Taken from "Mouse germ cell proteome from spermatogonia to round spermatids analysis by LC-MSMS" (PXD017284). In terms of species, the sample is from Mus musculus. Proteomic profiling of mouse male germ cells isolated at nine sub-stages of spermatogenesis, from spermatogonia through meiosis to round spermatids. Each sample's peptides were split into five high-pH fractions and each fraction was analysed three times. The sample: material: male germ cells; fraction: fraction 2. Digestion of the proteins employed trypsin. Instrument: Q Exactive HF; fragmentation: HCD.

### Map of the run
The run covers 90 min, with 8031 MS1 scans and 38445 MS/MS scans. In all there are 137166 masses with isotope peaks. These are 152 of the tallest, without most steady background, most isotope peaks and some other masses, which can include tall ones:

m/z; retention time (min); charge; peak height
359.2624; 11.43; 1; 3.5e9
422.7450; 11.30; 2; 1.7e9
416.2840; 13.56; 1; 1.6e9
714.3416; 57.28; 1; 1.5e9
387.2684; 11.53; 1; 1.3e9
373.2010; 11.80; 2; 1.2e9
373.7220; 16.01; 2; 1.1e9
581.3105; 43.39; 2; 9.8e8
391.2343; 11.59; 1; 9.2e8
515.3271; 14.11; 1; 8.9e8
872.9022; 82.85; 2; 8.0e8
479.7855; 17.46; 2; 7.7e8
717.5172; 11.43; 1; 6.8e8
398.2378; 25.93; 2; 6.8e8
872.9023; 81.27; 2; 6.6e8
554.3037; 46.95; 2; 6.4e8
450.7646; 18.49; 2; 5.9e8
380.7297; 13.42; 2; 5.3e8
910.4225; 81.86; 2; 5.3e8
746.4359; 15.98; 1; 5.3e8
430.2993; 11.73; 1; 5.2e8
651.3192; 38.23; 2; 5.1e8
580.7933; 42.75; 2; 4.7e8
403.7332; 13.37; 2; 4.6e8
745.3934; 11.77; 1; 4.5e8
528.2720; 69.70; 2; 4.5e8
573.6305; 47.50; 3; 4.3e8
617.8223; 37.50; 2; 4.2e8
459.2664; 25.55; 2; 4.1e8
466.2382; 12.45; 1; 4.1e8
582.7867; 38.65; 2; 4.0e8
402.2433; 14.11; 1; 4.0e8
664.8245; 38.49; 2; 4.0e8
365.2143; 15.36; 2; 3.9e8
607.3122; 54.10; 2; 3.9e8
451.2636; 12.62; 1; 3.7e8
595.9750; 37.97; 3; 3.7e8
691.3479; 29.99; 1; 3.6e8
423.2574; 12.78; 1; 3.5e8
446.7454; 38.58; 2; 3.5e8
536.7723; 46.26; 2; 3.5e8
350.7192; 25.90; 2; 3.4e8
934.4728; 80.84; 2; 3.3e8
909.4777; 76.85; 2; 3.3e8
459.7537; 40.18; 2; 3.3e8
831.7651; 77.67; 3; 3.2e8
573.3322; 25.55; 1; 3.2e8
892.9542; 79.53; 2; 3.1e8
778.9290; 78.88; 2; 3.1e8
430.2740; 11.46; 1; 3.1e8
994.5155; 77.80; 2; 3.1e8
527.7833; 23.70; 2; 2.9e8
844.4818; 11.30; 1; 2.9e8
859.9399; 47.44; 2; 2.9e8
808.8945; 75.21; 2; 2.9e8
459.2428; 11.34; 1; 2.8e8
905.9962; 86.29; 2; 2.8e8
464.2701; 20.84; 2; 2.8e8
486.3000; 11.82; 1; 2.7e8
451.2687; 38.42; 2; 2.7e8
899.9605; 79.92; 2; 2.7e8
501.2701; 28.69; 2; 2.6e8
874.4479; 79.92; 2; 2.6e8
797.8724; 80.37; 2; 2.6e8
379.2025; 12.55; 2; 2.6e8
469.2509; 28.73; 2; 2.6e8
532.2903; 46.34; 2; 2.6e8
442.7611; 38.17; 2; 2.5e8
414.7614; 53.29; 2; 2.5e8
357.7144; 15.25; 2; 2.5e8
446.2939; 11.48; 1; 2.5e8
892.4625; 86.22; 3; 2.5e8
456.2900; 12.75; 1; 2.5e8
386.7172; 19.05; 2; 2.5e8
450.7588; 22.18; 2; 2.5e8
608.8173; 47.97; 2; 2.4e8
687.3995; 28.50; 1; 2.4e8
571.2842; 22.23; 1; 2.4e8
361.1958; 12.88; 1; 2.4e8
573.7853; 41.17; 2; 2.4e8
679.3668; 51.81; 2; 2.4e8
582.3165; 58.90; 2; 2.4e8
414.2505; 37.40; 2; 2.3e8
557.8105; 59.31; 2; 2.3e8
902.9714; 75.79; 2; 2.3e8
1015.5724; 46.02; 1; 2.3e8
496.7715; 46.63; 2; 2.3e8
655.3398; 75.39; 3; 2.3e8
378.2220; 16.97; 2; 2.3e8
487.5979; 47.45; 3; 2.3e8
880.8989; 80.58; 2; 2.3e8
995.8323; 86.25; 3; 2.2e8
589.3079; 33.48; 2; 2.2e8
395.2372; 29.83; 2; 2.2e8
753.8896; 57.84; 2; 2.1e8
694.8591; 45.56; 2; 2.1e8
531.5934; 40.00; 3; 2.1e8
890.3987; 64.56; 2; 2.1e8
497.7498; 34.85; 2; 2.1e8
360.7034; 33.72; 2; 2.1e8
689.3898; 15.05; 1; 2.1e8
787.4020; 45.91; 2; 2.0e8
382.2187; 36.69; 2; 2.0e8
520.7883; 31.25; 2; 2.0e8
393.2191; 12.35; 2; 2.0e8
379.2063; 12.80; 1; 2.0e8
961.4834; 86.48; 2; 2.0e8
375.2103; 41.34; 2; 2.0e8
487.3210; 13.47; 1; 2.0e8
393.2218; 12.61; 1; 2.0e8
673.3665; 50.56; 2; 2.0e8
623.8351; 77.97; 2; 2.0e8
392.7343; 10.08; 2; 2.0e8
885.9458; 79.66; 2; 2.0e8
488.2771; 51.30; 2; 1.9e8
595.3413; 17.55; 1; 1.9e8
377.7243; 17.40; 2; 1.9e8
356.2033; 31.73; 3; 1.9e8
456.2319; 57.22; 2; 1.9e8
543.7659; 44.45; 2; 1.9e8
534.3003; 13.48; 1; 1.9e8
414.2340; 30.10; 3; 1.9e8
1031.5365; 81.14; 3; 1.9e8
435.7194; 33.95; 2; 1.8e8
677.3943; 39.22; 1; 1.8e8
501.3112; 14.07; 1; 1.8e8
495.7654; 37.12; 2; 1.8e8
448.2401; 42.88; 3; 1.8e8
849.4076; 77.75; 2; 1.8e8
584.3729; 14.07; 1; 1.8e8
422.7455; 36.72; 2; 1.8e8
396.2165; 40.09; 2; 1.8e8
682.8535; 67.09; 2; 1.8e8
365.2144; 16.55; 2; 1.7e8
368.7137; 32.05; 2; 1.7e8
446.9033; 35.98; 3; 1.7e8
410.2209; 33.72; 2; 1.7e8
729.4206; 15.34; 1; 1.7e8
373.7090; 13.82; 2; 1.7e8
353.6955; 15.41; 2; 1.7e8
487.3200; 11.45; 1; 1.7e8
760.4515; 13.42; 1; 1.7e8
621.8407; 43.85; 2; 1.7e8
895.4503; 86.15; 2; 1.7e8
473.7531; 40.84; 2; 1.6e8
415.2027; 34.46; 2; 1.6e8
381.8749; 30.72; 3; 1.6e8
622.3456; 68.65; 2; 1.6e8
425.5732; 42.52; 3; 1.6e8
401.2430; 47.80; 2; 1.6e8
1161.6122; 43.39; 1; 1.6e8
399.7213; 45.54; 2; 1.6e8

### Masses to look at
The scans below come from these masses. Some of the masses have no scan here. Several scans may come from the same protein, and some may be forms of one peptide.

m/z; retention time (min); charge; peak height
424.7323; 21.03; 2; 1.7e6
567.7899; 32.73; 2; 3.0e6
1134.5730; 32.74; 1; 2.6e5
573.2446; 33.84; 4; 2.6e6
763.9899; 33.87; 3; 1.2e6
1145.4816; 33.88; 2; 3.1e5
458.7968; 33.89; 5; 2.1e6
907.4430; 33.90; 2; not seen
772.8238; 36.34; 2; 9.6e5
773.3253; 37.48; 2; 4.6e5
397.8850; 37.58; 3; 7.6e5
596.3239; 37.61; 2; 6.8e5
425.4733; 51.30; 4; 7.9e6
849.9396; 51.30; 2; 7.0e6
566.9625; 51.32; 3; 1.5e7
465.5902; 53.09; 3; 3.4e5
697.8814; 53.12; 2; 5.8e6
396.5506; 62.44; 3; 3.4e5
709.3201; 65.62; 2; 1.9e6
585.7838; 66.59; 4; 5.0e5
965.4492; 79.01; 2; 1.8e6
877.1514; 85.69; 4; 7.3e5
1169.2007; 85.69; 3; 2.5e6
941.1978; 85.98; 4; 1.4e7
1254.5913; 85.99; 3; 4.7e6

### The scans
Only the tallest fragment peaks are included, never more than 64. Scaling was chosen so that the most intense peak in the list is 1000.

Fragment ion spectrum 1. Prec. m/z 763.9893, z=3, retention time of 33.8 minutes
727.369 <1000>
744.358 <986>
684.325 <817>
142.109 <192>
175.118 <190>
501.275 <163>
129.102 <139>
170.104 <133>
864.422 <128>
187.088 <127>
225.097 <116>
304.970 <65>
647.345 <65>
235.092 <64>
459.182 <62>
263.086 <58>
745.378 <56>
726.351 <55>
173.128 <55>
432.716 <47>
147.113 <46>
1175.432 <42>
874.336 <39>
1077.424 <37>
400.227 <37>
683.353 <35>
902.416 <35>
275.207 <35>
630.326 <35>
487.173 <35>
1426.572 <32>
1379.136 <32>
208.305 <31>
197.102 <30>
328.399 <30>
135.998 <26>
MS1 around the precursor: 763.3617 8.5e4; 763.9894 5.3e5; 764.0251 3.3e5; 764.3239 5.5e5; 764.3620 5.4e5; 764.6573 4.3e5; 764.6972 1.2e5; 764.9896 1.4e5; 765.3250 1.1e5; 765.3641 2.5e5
Explained peaks: 175.118 (y(1)), 400.227 (y(3)), 501.275 (y(4)), 630.326 (y(5)), 727.369 (y(6)), 864.422 (y(7)), 432.716 (y(7)^2), 902.416 (y(14)^2), 263.086 (b(2)), 487.173 (b(4)), 874.336 (b(7)), 1175.432 (b(9)), 235.092 (a(2)), 459.182 (a(4))
Sequences that fit: {"MMSHC[Carbamidomethyl]NLWDNHHPETPQR": "high"}

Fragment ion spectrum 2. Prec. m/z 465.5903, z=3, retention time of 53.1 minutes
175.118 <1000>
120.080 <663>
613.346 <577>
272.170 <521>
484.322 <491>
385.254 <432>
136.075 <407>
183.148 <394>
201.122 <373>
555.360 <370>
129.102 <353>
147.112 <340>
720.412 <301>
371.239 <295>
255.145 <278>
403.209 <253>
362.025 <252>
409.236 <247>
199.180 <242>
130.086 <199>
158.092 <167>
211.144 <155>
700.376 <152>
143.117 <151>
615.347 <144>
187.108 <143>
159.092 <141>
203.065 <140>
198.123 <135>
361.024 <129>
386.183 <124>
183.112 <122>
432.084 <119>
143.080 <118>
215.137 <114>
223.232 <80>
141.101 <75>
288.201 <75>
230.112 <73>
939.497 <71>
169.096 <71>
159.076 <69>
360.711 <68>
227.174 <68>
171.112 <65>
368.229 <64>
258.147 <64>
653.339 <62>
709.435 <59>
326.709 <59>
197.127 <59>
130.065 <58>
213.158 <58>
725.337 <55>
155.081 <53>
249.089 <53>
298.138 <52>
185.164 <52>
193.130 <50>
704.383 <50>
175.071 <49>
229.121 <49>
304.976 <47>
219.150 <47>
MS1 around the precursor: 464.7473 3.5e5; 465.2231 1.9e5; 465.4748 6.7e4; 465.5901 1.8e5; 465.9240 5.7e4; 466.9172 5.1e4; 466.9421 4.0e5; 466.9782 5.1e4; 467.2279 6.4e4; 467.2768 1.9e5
Explained peaks: 175.118 (y(1)), 272.170 (y(2)), 371.239 (y(3)), 484.322 (y(4)), 555.360 (y(5)), 326.709 (y(6)^2), 709.435 (y(7)), 227.174 (b(2)), 158.092 (y(1)-17), 255.145 (y(2)-17), 725.337 (b(7)-18), 199.180 (a(2))
Sequences that fit: {"LLTQDDGPALVPR": "high"}

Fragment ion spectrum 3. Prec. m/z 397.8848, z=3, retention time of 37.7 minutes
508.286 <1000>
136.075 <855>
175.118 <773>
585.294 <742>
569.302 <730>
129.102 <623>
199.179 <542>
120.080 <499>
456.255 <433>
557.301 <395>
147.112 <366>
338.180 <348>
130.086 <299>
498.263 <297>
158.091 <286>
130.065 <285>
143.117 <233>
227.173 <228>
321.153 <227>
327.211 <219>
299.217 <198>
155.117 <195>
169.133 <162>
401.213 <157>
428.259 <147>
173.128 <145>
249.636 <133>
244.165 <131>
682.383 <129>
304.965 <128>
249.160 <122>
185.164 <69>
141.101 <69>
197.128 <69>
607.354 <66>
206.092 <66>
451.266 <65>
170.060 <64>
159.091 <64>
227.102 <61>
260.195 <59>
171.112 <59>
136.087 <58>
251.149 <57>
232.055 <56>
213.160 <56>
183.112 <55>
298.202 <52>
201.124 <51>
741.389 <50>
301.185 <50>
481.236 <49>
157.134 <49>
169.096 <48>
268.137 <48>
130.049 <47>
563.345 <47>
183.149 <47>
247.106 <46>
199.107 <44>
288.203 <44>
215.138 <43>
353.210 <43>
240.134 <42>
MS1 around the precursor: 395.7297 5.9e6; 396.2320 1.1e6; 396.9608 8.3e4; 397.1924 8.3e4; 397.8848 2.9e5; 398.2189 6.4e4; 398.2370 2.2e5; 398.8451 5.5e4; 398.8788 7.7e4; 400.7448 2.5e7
Explained peaks: 175.118 (y(1)), 338.180 (y(2)), 451.266 (y(3)), 508.286 (y(4)), 607.354 (y(5)), 327.211 (b(3)), 456.255 (b(4)), 585.294 (b(5)), 741.389 (b(7)), 158.091 (y(1)-17), 321.153 (y(2)-17), 299.217 (a(3)), 428.259 (a(4)), 557.301 (a(5)), 143.117 (internal GI-28), 171.112 (internal GI), 136.075 (Y immonium)
Sequences that fit: {"RGIEEVGIYR": "high"}

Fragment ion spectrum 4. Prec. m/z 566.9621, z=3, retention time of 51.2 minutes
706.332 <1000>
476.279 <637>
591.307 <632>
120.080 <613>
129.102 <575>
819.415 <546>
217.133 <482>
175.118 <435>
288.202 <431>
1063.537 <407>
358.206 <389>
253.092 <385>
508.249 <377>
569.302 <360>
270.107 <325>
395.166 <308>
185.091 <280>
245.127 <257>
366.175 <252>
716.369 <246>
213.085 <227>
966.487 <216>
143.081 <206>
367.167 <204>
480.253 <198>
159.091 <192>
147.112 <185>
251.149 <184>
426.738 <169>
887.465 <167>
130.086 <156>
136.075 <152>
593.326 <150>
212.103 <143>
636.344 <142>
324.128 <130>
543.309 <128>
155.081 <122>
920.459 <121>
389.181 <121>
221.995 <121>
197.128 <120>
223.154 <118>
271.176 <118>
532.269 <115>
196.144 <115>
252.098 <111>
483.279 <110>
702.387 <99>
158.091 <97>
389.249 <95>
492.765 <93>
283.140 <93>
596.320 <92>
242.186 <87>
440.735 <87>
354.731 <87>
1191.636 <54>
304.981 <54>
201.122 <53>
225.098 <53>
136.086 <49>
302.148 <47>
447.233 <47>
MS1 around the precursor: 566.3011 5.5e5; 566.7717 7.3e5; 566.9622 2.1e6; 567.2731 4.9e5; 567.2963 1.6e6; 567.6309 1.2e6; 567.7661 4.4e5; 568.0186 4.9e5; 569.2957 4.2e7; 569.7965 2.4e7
Explained peaks: 175.118 (y(1)), 288.202 (y(2)), 389.249 (y(3)), 476.279 (y(4)), 591.307 (y(5)), 706.332 (y(6)), 819.415 (y(7)), 966.487 (y(8)), 1063.537 (y(9)), 532.269 (y(9)^2), 1191.636 (y(10)), 596.320 (y(10)^2), 143.081 (b(2)), 395.166 (b(4)), 508.249 (b(5)), 636.344 (b(6)), 440.735 (b(8)^2), 158.091 (y(1)-17), 271.176 (y(2)-17), 716.369 (b(7)-17), 480.253 (a(5)), 217.133 (internal PF-28), 223.154 (internal HL-28), 225.098 (internal DH-28), 242.186 (internal LK), 245.127 (internal PF), 251.149 (internal HL), 253.092 (internal DH), 324.128 (internal ADH), 366.175 (internal DHL), 120.080 (F immonium)
Sequences that fit: {"AADHLKPFLDDSTLR": "high"}
Apparently also in the isolation window: DPGFFPNPNK, 2+, precursor 566.77. Ions: 147.112 (y(1)), 213.085 (b(2)), 270.107 (b(3)), 358.206 (y(3)), 569.302 (y(5)), 920.459 (y(8))

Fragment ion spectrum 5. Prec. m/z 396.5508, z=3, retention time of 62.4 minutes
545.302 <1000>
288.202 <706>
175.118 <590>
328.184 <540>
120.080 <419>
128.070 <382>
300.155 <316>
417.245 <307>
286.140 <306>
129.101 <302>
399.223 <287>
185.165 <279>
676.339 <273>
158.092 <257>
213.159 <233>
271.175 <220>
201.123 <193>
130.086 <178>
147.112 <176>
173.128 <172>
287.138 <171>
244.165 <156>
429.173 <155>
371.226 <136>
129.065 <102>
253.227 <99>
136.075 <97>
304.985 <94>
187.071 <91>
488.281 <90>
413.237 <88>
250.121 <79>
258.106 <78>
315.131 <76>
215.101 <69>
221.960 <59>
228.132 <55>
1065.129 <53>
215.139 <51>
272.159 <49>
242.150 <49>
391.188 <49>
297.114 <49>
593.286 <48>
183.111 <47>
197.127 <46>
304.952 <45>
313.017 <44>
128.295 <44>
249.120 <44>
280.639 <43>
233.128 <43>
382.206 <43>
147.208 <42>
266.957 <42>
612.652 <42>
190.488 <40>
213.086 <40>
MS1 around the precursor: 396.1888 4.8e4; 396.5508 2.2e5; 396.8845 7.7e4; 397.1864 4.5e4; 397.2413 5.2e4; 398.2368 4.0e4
Explained peaks: 175.118 (y(1)), 288.202 (y(2)), 417.245 (y(3)), 488.281 (y(4)), 545.302 (y(5)), 676.339 (y(6)), 213.159 (b(2)), 328.184 (b(3)), 399.223 (b(4)), 158.092 (y(1)-17), 271.175 (y(2)-17), 185.165 (a(2)), 371.226 (a(4)), 129.065 (internal GA), 187.071 (internal DA), 215.101 (internal VD), 258.106 (internal GAE), 286.140 (internal VDA), 300.155 (internal DAL)
Sequences that fit: {"LVDALMGAEIR": "high"}

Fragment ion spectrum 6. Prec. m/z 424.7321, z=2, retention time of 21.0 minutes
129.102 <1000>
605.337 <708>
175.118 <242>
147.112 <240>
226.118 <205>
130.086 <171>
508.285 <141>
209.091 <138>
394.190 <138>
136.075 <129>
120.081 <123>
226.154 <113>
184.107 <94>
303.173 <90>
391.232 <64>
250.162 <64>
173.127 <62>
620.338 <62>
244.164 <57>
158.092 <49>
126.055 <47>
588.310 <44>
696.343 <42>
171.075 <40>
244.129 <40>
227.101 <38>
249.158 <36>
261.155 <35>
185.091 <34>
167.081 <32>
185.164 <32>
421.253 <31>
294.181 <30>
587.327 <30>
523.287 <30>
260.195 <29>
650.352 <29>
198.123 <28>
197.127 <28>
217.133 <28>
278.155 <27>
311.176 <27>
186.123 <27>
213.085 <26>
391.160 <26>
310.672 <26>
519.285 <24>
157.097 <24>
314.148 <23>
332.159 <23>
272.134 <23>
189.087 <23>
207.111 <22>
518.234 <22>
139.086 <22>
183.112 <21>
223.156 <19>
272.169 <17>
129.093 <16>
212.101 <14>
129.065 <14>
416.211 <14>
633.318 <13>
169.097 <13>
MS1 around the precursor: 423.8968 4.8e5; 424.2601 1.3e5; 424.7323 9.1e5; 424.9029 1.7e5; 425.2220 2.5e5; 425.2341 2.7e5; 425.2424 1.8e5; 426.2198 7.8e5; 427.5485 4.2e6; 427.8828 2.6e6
Explained peaks: 175.118 (y(1)), 421.253 (y(3)), 508.285 (y(4)), 605.337 (y(5)), 303.173 (y(5)^2), 244.129 (b(2)), 158.092 (y(1)-17), 587.327 (y(5)-18), 588.310 (y(5)-17), 226.118 (b(2)-18), 227.101 (b(2)-17), 314.148 (internal PSF-18), 332.159 (internal PSF), 120.081 (F immonium)
Sequences that fit: {"DKPSFVR": "low"}

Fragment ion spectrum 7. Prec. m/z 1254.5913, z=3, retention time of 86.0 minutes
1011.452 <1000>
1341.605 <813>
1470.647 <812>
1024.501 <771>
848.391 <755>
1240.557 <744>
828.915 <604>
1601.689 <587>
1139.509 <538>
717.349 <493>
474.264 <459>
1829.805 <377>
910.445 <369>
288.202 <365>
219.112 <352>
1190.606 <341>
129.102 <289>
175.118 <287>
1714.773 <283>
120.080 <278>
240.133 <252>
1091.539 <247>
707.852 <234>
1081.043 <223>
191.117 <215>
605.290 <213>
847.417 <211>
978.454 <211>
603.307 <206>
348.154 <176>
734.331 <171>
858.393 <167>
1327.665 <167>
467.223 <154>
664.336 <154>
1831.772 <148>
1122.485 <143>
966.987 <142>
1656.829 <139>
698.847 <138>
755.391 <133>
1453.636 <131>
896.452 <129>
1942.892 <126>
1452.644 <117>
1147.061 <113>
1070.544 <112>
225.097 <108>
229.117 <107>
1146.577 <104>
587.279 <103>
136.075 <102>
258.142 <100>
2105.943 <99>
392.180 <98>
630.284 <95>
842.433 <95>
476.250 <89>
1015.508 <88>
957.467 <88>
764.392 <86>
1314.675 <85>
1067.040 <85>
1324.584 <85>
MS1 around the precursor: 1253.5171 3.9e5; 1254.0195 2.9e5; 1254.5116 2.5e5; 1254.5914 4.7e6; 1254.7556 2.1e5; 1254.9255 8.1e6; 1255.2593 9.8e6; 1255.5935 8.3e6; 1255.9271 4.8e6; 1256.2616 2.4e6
Explained peaks: 175.118 (y(1)), 288.202 (y(2)), 474.264 (y(4)), 603.307 (y(5)), 717.349 (y(6)), 848.391 (y(7)), 1011.452 (y(8)), 1139.509 (y(9)), 1240.557 (y(10)), 1341.605 (y(11)), 1470.647 (y(12)), 1601.689 (y(13)), 1714.773 (y(14)), 1829.805 (y(15)), 1942.892 (y(16)), 2105.943 (y(17)), 219.112 (b(2)), 348.154 (b(3)), 476.250 (b(4)), 605.290 (b(5)), 734.331 (b(6)), 847.417 (b(7)), 978.454 (b(8)), 1091.539 (b(9)), 1190.606 (b(10)), 1327.665 (b(11)), 664.336 (b(11)^2), 707.852 (b(12)^2), 764.392 (b(13)^2), 1656.829 (b(14)), 828.915 (b(14)^2), 910.445 (b(15)^2), 966.987 (b(16)^2), 1024.501 (b(17)^2), 1081.043 (b(18)^2), 1122.485 (y(9)-17), 1324.584 (y(11)-17), 1452.644 (y(12)-18), 587.279 (b(5)-18), 698.847 (b(12)-18^2), 755.391 (b(13)-18^2), 191.117 (a(2)), 225.097 (internal HS), 229.117 (internal ID), 240.133 (internal EK-18), 258.142 (internal EK), 392.180 (internal YID), 467.223 (internal HSLE), 120.080 (F immonium), 136.075 (Y immonium), 1453.636 (y(12)-18+i)
Sequences that fit: {"FAEKEELMLVHSLEYIDLMETTQYMNEGELR": "high"}

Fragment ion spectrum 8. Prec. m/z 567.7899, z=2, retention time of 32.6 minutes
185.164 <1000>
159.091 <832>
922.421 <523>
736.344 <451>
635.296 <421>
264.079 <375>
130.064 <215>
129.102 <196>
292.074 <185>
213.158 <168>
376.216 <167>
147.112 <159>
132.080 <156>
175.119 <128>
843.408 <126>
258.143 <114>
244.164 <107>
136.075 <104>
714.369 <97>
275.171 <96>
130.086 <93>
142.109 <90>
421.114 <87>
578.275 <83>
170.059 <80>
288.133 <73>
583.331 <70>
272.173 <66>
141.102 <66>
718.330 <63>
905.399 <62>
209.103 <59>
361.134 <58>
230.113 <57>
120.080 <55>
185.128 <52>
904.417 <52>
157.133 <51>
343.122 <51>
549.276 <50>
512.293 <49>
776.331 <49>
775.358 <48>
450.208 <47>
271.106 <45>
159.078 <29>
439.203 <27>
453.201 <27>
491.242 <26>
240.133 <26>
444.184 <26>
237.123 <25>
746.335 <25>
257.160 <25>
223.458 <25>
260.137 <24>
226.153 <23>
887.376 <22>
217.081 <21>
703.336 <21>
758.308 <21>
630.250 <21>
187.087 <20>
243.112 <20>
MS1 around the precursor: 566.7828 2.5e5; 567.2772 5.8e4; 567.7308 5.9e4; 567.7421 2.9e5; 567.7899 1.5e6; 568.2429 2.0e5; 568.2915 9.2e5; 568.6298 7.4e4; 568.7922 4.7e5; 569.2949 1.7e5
Explained peaks: 147.112 (y(1)), 275.171 (y(2)), 376.216 (y(3)), 491.242 (y(4)), 578.275 (y(5)), 635.296 (y(6)), 736.344 (y(7)), 922.421 (y(8)), 213.158 (b(2)), 129.102 (y(1)-18), 130.086 (y(1)-17), 257.160 (y(2)-18), 258.143 (y(2)-17), 718.330 (y(7)-18), 904.417 (y(8)-18), 905.399 (y(8)-17), 453.201 (y(8)-17^2), 185.164 (a(2)), 217.081 (internal DT), 230.113 (internal TQ), 260.137 (internal WT-28), 288.133 (internal WT), 361.134 (internal TGSD), 159.091 (W immonium)
Sequences that fit: {"VIWTGSDTQK": "high"}

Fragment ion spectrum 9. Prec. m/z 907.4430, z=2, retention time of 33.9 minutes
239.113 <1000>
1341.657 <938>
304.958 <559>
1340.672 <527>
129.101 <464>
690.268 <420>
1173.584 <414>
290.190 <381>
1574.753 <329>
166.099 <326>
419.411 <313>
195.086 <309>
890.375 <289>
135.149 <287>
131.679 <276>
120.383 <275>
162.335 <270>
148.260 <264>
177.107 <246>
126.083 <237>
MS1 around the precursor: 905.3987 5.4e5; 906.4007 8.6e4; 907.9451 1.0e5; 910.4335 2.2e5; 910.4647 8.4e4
Explained peaks: no ion series assigned
Sequences that fit: unassigned

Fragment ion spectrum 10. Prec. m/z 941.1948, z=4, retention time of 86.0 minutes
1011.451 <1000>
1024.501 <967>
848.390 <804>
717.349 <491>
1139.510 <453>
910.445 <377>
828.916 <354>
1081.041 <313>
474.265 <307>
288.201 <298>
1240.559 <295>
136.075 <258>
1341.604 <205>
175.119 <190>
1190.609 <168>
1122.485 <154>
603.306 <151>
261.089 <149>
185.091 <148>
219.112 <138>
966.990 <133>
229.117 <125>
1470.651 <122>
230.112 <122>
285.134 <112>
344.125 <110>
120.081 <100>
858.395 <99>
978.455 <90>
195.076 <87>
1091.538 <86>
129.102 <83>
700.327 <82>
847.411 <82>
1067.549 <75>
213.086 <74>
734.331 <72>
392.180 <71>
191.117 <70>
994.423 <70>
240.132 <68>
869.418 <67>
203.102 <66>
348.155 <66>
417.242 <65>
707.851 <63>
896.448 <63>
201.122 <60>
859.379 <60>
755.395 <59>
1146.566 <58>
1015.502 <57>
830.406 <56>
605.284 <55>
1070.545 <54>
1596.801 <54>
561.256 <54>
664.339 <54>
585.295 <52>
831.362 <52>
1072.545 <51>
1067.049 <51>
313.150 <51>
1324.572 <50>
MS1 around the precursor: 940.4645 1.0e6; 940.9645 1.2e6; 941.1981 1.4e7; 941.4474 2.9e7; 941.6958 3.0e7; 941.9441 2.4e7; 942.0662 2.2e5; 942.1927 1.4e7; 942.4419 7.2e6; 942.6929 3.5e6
The same neutral mass as scan 7, at another charge and at about the same time. The peaks in common include that scan's y(5), y(6), y(7), y(8), y(9), y(10), y(11) and y(12).
Explained peaks: 175.119 (y(1)), 288.201 (y(2)), 417.242 (y(3)), 474.265 (y(4)), 603.306 (y(5)), 717.349 (y(6)), 848.390 (y(7)), 1011.451 (y(8)), 1139.510 (y(9)), 1240.559 (y(10)), 1341.604 (y(11)), 1470.651 (y(12)), 219.112 (b(2)), 348.155 (b(3)), 605.284 (b(5)), 734.331 (b(6)), 847.411 (b(7)), 978.455 (b(8)), 1091.538 (b(9)), 1190.609 (b(10)), 664.339 (b(11)^2), 707.851 (b(12)^2), 828.916 (b(14)^2), 910.445 (b(15)^2), 966.990 (b(16)^2), 1024.501 (b(17)^2), 1081.041 (b(18)^2), 1146.566 (b(19)^2), 585.295 (y(5)-18), 700.327 (y(6)-17), 831.362 (y(7)-17), 994.423 (y(8)-17), 1122.485 (y(9)-17), 561.256 (y(9)-18^2), 1324.572 (y(11)-17), 230.112 (b(4)-17^2), 755.395 (b(13)-18^2), 1015.502 (b(17)-18^2), 191.117 (a(2)), 185.091 (internal TT-18), 201.122 (internal SL), 203.102 (internal TT), 229.117 (internal ID), 261.089 (internal ME), 392.180 (internal YID), 120.081 (F immonium), 136.075 (Y immonium)
Sequences that fit: {"FAEKEELMLVHSLEYIDLMETTQYMNEGELR": "high"}

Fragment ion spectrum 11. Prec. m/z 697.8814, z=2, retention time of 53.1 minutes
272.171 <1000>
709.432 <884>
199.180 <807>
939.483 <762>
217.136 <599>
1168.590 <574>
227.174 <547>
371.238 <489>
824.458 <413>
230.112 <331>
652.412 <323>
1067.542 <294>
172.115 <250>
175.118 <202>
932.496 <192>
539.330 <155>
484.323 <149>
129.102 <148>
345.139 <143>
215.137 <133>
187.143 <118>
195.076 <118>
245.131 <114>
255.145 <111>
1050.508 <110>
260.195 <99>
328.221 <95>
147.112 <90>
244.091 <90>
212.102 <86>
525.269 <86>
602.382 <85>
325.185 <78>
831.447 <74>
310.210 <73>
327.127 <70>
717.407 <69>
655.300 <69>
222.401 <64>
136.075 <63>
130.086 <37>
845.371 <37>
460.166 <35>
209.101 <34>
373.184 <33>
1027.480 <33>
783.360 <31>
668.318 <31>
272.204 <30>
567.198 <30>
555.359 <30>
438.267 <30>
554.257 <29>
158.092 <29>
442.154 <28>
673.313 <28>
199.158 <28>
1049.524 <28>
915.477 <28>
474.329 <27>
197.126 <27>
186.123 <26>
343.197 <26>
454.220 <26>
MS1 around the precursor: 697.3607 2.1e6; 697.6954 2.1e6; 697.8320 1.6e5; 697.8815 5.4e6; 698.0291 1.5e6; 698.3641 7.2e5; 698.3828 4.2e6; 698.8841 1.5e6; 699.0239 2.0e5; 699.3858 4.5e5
The same neutral mass as scan 2, in a different charge state and at about the same time. The peaks in common include scan 2's b(2), y(1), y(2), y(3), y(4), y(5) and y(7).
Explained peaks: 175.118 (y(1)), 272.171 (y(2)), 371.238 (y(3)), 484.323 (y(4)), 555.359 (y(5)), 652.412 (y(6)), 709.432 (y(7)), 824.458 (y(8)), 939.483 (y(9)), 1067.542 (y(10)), 1168.590 (y(11)), 227.174 (b(2)), 328.221 (b(3)), 158.092 (y(1)-17), 255.145 (y(2)-17), 1049.524 (y(10)-18), 1050.508 (y(10)-17), 525.269 (y(10)-18^2), 310.210 (b(3)-18), 438.267 (b(4)-18), 668.318 (b(6)-18), 199.180 (a(2)), 187.143 (internal LT-28), 197.126 (internal VP), 212.102 (internal TQ-18), 215.137 (internal LT), 230.112 (internal TQ), 244.091 (internal QD), 325.185 (internal LTQ-18), 327.127 (internal TQD-18), 343.197 (internal LTQ), 345.139 (internal TQD), 460.166 (internal TQDD)
Sequences that fit: {"LLTQDDGPALVPR": "high"}
Apparently also in the isolation window: MIQDGKGDVTITNDGATILK, 3+, precursor 697.36. Ions: 147.112 (y(1)), 245.131 (b(2)), 260.195 (y(2)), 474.329 (y(4)), 602.382 (y(6)), 717.407 (y(7)), 932.496 (y(9))

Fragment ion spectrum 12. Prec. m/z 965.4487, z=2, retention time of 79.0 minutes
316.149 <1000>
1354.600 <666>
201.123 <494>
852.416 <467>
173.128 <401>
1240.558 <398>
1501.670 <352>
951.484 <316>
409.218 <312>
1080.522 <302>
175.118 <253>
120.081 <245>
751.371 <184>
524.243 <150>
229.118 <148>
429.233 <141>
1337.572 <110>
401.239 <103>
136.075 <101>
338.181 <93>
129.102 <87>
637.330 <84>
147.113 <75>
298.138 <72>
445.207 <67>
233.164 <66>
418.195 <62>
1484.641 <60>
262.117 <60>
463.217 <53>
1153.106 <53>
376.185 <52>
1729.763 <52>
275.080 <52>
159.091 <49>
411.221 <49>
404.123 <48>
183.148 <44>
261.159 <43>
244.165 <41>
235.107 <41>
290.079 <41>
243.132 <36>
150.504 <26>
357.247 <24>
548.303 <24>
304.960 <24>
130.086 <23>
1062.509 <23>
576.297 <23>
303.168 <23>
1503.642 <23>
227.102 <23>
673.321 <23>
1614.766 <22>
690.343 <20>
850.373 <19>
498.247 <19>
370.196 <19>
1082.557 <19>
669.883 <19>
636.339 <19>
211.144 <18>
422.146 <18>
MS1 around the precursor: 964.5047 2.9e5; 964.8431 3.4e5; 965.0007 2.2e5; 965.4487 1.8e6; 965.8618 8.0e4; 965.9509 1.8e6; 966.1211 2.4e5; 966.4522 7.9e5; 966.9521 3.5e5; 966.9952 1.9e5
Explained peaks: 175.118 (y(1)), 338.181 (y(2)), 409.218 (y(3)), 524.243 (y(4)), 637.330 (y(5)), 751.371 (y(6)), 852.416 (y(7)), 951.484 (y(8)), 1080.522 (y(9)), 1240.558 (y(10)), 1354.600 (y(11)), 1501.670 (y(12)), 1614.766 (y(13)), 1729.763 (y(14)), 201.123 (b(2)), 316.149 (b(3)), 429.233 (b(4)), 576.297 (b(5)), 690.343 (b(6)), 850.373 (b(7)), 1062.509 (y(9)-18), 1337.572 (y(11)-17), 1484.641 (y(12)-17), 298.138 (b(3)-18), 411.221 (b(4)-18), 673.321 (b(6)-17), 173.128 (a(2)), 401.239 (a(4)), 548.303 (a(5)), 229.118 (internal LD), 233.164 (internal LF-28), 235.107 (internal AY), 261.159 (internal LF), 262.117 (internal FN), 275.080 (internal NC[Carbamidomethyl]), 290.079 (internal C[Carbamidomethyl]E), 376.185 (internal DLF), 404.123 (internal NC[Carbamidomethyl]E), 422.146 (internal FNC[Carbamidomethyl]), 463.217 (internal LN[Deamidated]AY), 120.081 (F immonium), 136.075 (Y immonium)
Sequences that fit: {"SLDLFNC[Carbamidomethyl]EVTNLN[Deamidated]AYR": "high"}

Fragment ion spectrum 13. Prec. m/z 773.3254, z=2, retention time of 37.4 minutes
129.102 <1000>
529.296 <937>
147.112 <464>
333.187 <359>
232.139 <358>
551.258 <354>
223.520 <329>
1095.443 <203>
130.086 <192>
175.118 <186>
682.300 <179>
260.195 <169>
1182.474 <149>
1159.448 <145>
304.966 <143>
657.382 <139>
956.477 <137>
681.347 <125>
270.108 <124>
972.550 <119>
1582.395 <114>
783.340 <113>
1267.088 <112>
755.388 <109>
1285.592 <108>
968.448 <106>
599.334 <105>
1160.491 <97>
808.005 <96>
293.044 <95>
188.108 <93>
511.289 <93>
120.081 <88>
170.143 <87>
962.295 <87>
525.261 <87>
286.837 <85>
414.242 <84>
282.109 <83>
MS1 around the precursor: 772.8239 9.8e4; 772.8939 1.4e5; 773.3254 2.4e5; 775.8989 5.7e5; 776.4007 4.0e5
Explained peaks: 175.118 (y(1)), 232.139 (y(2)), 333.187 (y(3)), 551.258 (y(5)), 682.300 (y(6)), 783.340 (y(7)), 1159.448 (y(11)), 1095.443 (y(11)-64), 1182.474 (y(12)-64)
Sequences that fit: {"AGLGSGGDM[Oxidation]TMSMTGR selected as M+1": "fairly high"}

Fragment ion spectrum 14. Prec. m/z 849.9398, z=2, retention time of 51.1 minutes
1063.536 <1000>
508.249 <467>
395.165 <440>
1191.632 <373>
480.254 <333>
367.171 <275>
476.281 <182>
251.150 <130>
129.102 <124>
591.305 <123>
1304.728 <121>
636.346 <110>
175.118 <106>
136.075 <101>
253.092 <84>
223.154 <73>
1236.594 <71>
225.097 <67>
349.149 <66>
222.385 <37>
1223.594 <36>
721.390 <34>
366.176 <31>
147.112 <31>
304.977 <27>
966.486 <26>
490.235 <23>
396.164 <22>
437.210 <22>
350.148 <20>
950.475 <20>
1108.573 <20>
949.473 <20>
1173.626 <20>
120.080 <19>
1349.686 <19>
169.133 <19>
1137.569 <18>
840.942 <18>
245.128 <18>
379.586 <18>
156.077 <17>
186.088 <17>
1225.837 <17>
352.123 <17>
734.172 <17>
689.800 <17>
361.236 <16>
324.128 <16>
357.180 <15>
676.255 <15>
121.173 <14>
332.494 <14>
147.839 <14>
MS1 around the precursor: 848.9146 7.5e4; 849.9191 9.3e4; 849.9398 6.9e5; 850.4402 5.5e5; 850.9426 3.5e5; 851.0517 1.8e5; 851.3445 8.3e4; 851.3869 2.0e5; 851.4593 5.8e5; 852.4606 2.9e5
The same neutral mass as scan 4, in a different charge state and at about the same time. The peaks in common include scan 4's b(5), b(6), y(1), y(4), y(5), y(8), y(9) and y(10).
Explained peaks: 175.118 (y(1)), 476.281 (y(4)), 591.305 (y(5)), 966.486 (y(8)), 1063.536 (y(9)), 1191.632 (y(10)), 721.390 (y(12)^2), 395.165 (b(4)), 508.249 (b(5)), 636.346 (b(6)), 1108.573 (b(10)), 1223.594 (b(11)), 1173.626 (y(10)-18), 490.235 (b(5)-18), 367.171 (a(4)), 480.254 (a(5)), 840.942 (prec-18^2), 223.154 (internal HL-28), 225.097 (internal DH-28), 245.128 (internal PF), 251.150 (internal HL), 253.092 (internal DH), 324.128 (internal ADH), 366.176 (internal DHL), 437.210 (internal ADHL), 120.080 (F immonium)
Sequences that fit: {"AADHLKPFLDDSTLR": "high"}

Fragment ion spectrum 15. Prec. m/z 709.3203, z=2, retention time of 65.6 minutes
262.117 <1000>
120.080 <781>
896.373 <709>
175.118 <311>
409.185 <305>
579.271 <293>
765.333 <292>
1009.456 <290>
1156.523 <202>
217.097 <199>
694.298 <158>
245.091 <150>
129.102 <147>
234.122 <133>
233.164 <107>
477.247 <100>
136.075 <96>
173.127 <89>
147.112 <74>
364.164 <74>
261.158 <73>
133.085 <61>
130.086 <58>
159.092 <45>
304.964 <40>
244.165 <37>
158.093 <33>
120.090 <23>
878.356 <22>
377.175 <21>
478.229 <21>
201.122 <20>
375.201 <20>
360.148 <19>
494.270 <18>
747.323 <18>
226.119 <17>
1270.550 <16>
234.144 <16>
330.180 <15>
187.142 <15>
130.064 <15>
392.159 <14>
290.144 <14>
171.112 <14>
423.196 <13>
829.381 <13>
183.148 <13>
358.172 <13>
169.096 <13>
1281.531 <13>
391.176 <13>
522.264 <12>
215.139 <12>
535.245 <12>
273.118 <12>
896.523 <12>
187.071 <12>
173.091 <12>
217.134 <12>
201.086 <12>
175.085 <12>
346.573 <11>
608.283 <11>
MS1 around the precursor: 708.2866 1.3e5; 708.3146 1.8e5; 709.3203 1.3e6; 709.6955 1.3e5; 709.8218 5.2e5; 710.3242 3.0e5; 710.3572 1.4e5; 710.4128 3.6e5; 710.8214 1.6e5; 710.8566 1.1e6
Explained peaks: 175.118 (y(1)), 290.144 (y(2)), 377.175 (y(3)), 579.271 (y(5)), 694.298 (y(6)), 765.333 (y(7)), 896.373 (y(8)), 1009.456 (y(9)), 1156.523 (y(10)), 262.117 (b(2)), 409.185 (b(3)), 522.264 (b(4)), 158.093 (y(1)-17), 273.118 (y(2)-17), 360.148 (y(3)-17), 747.323 (y(7)-18), 878.356 (y(8)-18), 245.091 (b(2)-17), 391.176 (b(3)-18), 392.159 (b(3)-17), 234.122 (a(2)), 494.270 (a(4)), 187.071 (internal AD), 233.164 (internal FI-28), 261.158 (internal FI), 375.201 (internal NFI), 120.080 (F immonium)
Sequences that fit: {"FNFIMADTTSDR": "high"}

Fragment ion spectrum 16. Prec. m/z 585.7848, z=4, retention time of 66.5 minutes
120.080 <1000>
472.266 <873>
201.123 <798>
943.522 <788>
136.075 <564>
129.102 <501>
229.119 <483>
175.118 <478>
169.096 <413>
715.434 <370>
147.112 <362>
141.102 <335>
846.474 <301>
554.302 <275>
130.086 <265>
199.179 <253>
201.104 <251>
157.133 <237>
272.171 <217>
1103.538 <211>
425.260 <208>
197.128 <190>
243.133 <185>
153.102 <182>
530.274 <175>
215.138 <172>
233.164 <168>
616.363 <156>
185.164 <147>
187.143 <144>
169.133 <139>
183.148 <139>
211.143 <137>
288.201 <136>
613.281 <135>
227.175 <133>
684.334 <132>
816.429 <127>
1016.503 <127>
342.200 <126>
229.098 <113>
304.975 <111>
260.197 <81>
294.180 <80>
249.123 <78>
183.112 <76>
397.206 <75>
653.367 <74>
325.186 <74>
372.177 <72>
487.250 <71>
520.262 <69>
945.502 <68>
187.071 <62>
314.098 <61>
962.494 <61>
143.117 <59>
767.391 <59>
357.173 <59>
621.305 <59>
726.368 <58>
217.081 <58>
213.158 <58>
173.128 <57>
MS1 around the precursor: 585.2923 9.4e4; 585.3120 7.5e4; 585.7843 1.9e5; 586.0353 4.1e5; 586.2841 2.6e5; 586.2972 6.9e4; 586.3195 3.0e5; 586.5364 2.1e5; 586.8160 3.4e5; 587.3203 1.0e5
Explained peaks: 175.118 (y(1)), 288.201 (y(2)), 425.260 (y(3)), 554.302 (y(4)), 653.367 (y(5)), 816.429 (y(6)), 1016.503 (y(8)), 1103.538 (y(9)), 169.096 (b(2)), 397.206 (b(4)), 613.281 (b(6)), 726.368 (b(7)), 141.102 (a(2)), 136.075 (Y immonium)
Sequences that fit: {"PALDSELLTC[Carbamidomethyl]HSAEYVEHLR": "high"}

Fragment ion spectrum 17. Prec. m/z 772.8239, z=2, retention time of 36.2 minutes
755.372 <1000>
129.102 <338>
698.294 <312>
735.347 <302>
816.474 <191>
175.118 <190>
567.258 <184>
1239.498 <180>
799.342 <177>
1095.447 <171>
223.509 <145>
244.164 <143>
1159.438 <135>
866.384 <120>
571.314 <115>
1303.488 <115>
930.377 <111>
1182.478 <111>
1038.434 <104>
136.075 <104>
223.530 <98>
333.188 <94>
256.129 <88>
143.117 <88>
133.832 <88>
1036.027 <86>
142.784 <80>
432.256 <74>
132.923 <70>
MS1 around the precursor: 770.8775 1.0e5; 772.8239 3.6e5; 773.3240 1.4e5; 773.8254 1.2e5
Explained peaks: 175.118 (y(1)), 333.188 (y(3)), 567.258 (y(5)), 698.294 (y(6)), 799.342 (y(7)), 930.377 (y(8)), 1159.438 (y(11)), 1303.488 (y(13)), 735.347 (y(7)-64), 866.384 (y(8)-64), 1038.434 (y(10)-64), 1095.447 (y(11)-64), 1182.478 (y(12)-64), 1239.498 (y(13)-64)
Sequences that fit: {"AGLGSGGDMTMSM[Oxidation]TGR": "fairly high", "AGLGSGGDMTM[Oxidation]SMTGR": "very low"}
The peaks do not settle the modification site.

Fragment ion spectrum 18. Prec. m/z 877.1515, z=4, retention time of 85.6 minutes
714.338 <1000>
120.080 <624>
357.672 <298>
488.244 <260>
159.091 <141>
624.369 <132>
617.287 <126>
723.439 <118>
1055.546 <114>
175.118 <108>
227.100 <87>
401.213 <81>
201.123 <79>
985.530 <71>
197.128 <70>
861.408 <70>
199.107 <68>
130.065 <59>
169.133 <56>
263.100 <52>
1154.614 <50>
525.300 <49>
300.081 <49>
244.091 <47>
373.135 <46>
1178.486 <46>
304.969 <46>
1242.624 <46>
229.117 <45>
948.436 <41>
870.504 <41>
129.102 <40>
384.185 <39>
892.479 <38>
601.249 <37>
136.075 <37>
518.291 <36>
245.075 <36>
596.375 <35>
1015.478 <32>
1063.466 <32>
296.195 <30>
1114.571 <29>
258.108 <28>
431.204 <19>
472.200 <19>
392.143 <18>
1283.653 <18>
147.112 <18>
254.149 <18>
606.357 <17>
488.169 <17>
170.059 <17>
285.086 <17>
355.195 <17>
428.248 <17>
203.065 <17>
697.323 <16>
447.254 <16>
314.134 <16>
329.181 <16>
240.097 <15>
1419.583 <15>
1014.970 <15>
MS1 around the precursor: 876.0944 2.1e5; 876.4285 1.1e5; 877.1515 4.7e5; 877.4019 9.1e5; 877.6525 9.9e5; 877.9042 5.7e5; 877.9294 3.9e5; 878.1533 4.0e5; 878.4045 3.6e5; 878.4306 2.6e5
Explained peaks: 175.118 (y(1)), 401.213 (y(3)), 488.244 (y(4)), 617.287 (y(5)), 714.338 (y(6)), 357.672 (y(6)^2), 861.408 (y(7)), 431.204 (y(7)^2), 948.436 (y(8)), 1063.466 (y(9)), 1178.486 (y(10)), 197.128 (b(2)), 296.195 (b(3)), 624.369 (b(7)), 723.439 (b(8)), 870.504 (b(9)), 985.530 (b(10)), 1114.571 (b(11)), 1242.624 (b(12)), 1014.970 (b(18)^2), 384.185 (y(3)-17), 606.357 (b(7)-18), 169.133 (a(2)), 596.375 (a(7)), 199.107 (internal PE-28), 203.065 (internal DS), 227.100 (internal PE), 240.097 (internal EQ-18), 245.075 (internal DE), 254.149 (internal PVG), 258.108 (internal EQ), 263.100 (internal FD), 314.134 (internal PES), 329.181 (internal GTGL), 355.195 (internal PVGT), 373.135 (internal DEQ), 392.143 (internal FDE), 525.300 (internal PVGTGL), 120.080 (F immonium), 159.091 (W immonium), 1015.478 (b(18)^2+i)
Sequences that fit: {"VPVGTGLVFDEQLNDFHC[Carbamidomethyl]LWDDSFPESPER": "high"}

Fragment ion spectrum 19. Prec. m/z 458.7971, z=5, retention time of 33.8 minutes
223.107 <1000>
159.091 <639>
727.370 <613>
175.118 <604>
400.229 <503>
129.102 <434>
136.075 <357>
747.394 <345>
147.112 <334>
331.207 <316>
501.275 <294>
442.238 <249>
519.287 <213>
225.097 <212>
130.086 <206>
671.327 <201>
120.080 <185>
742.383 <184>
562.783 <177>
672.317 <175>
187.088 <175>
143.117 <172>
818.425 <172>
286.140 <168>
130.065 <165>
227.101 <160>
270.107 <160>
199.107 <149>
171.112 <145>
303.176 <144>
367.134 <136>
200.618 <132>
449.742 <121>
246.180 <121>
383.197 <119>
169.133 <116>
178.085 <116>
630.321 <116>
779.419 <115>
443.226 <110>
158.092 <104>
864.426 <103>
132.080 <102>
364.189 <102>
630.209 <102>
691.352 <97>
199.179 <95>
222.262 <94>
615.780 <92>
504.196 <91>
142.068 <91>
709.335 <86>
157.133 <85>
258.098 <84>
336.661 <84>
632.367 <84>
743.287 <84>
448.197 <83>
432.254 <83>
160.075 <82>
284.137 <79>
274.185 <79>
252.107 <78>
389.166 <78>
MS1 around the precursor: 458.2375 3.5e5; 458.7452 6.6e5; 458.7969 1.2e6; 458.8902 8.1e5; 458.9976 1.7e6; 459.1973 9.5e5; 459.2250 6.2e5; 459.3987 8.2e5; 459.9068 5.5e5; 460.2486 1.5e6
Same neutral mass as scan 1, in a different charge state and at about the same time. Shared peaks include scan 1's y(1), y(3), y(4), y(5), y(6) and y(7).
Explained peaks: 175.118 (y(1)), 303.176 (y(2)), 400.229 (y(3)), 200.618 (y(3)^2), 501.275 (y(4)), 630.321 (y(5)), 727.370 (y(6)), 364.189 (y(6)^2), 864.426 (y(7)), 615.780 (y(10)^2), 158.092 (y(1)-17), 367.134 (internal DNH), 389.166 (internal NHH), 504.196 (internal DNHH), 159.091 (W immonium)
Sequences that fit: {"MMSHC[Carbamidomethyl]NLWDNHHPETPQR": "fairly high"}

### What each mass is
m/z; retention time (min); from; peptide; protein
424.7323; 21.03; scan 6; DKPSFVR (uncertain); -
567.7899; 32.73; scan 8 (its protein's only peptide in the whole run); VIWTGSDTQK; Rabggta (rests on one peptide)
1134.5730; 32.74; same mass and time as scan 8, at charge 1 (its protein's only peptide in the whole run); VIWTGSDTQK; Rabggta (rests on one peptide)
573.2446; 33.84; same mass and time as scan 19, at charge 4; MMSHC[Carbamidomethyl]NLWDNHHPETPQR; Hdac6
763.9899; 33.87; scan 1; MMSHC[Carbamidomethyl]NLWDNHHPETPQR; Hdac6
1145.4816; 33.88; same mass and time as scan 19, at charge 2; MMSHC[Carbamidomethyl]NLWDNHHPETPQR; Hdac6
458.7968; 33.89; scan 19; MMSHC[Carbamidomethyl]NLWDNHHPETPQR; Hdac6
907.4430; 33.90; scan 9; unassigned; -
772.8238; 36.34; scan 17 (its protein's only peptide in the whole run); AGLGSGGDMTMSM[Oxidation]TGR (site uncertain); Ccdc9 (rests on one peptide)
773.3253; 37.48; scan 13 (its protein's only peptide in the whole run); AGLGSGGDM[Oxidation]TMSMTGR selected as M+1; Ccdc9 (rests on one peptide)
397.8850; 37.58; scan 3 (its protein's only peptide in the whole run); RGIEEVGIYR; Abr (rests on one peptide)
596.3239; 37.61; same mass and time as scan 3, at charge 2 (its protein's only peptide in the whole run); RGIEEVGIYR; Abr (rests on one peptide)
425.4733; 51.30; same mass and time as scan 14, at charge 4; AADHLKPFLDDSTLR; Prpf3
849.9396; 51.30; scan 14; AADHLKPFLDDSTLR; Prpf3
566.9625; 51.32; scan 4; AADHLKPFLDDSTLR; Prpf3
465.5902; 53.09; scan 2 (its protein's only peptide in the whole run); LLTQDDGPALVPR; Iba57 (rests on one peptide)
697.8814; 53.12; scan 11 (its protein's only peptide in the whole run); LLTQDDGPALVPR; Iba57 (rests on one peptide)
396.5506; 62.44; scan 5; LVDALMGAEIR; Hdac6
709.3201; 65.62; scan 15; FNFIMADTTSDR; Dcaf4
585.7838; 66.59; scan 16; PALDSELLTC[Carbamidomethyl]HSAEYVEHLR; Hdac6
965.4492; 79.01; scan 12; SLDLFNC[Carbamidomethyl]EVTNLN[Deamidated]AYR; Anp32a
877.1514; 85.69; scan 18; VPVGTGLVFDEQLNDFHC[Carbamidomethyl]LWDDSFPESPER; Hdac6
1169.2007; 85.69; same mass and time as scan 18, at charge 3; VPVGTGLVFDEQLNDFHC[Carbamidomethyl]LWDDSFPESPER; Hdac6
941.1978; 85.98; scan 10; FAEKEELMLVHSLEYIDLMETTQYMNEGELR; Hdac6
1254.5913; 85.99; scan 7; FAEKEELMLVHSLEYIDLMETTQYMNEGELR; Hdac6

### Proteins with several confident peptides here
- Scans 1, 5, 7, 10, 16, 18 and 19: 5 peptides of Protein deacetylase HDAC6 (Hdac6, Q9Z2V5). These scans cover residues 81-110, 134-164, 193-203, 488-505 and 529-548 of its 1149 residues.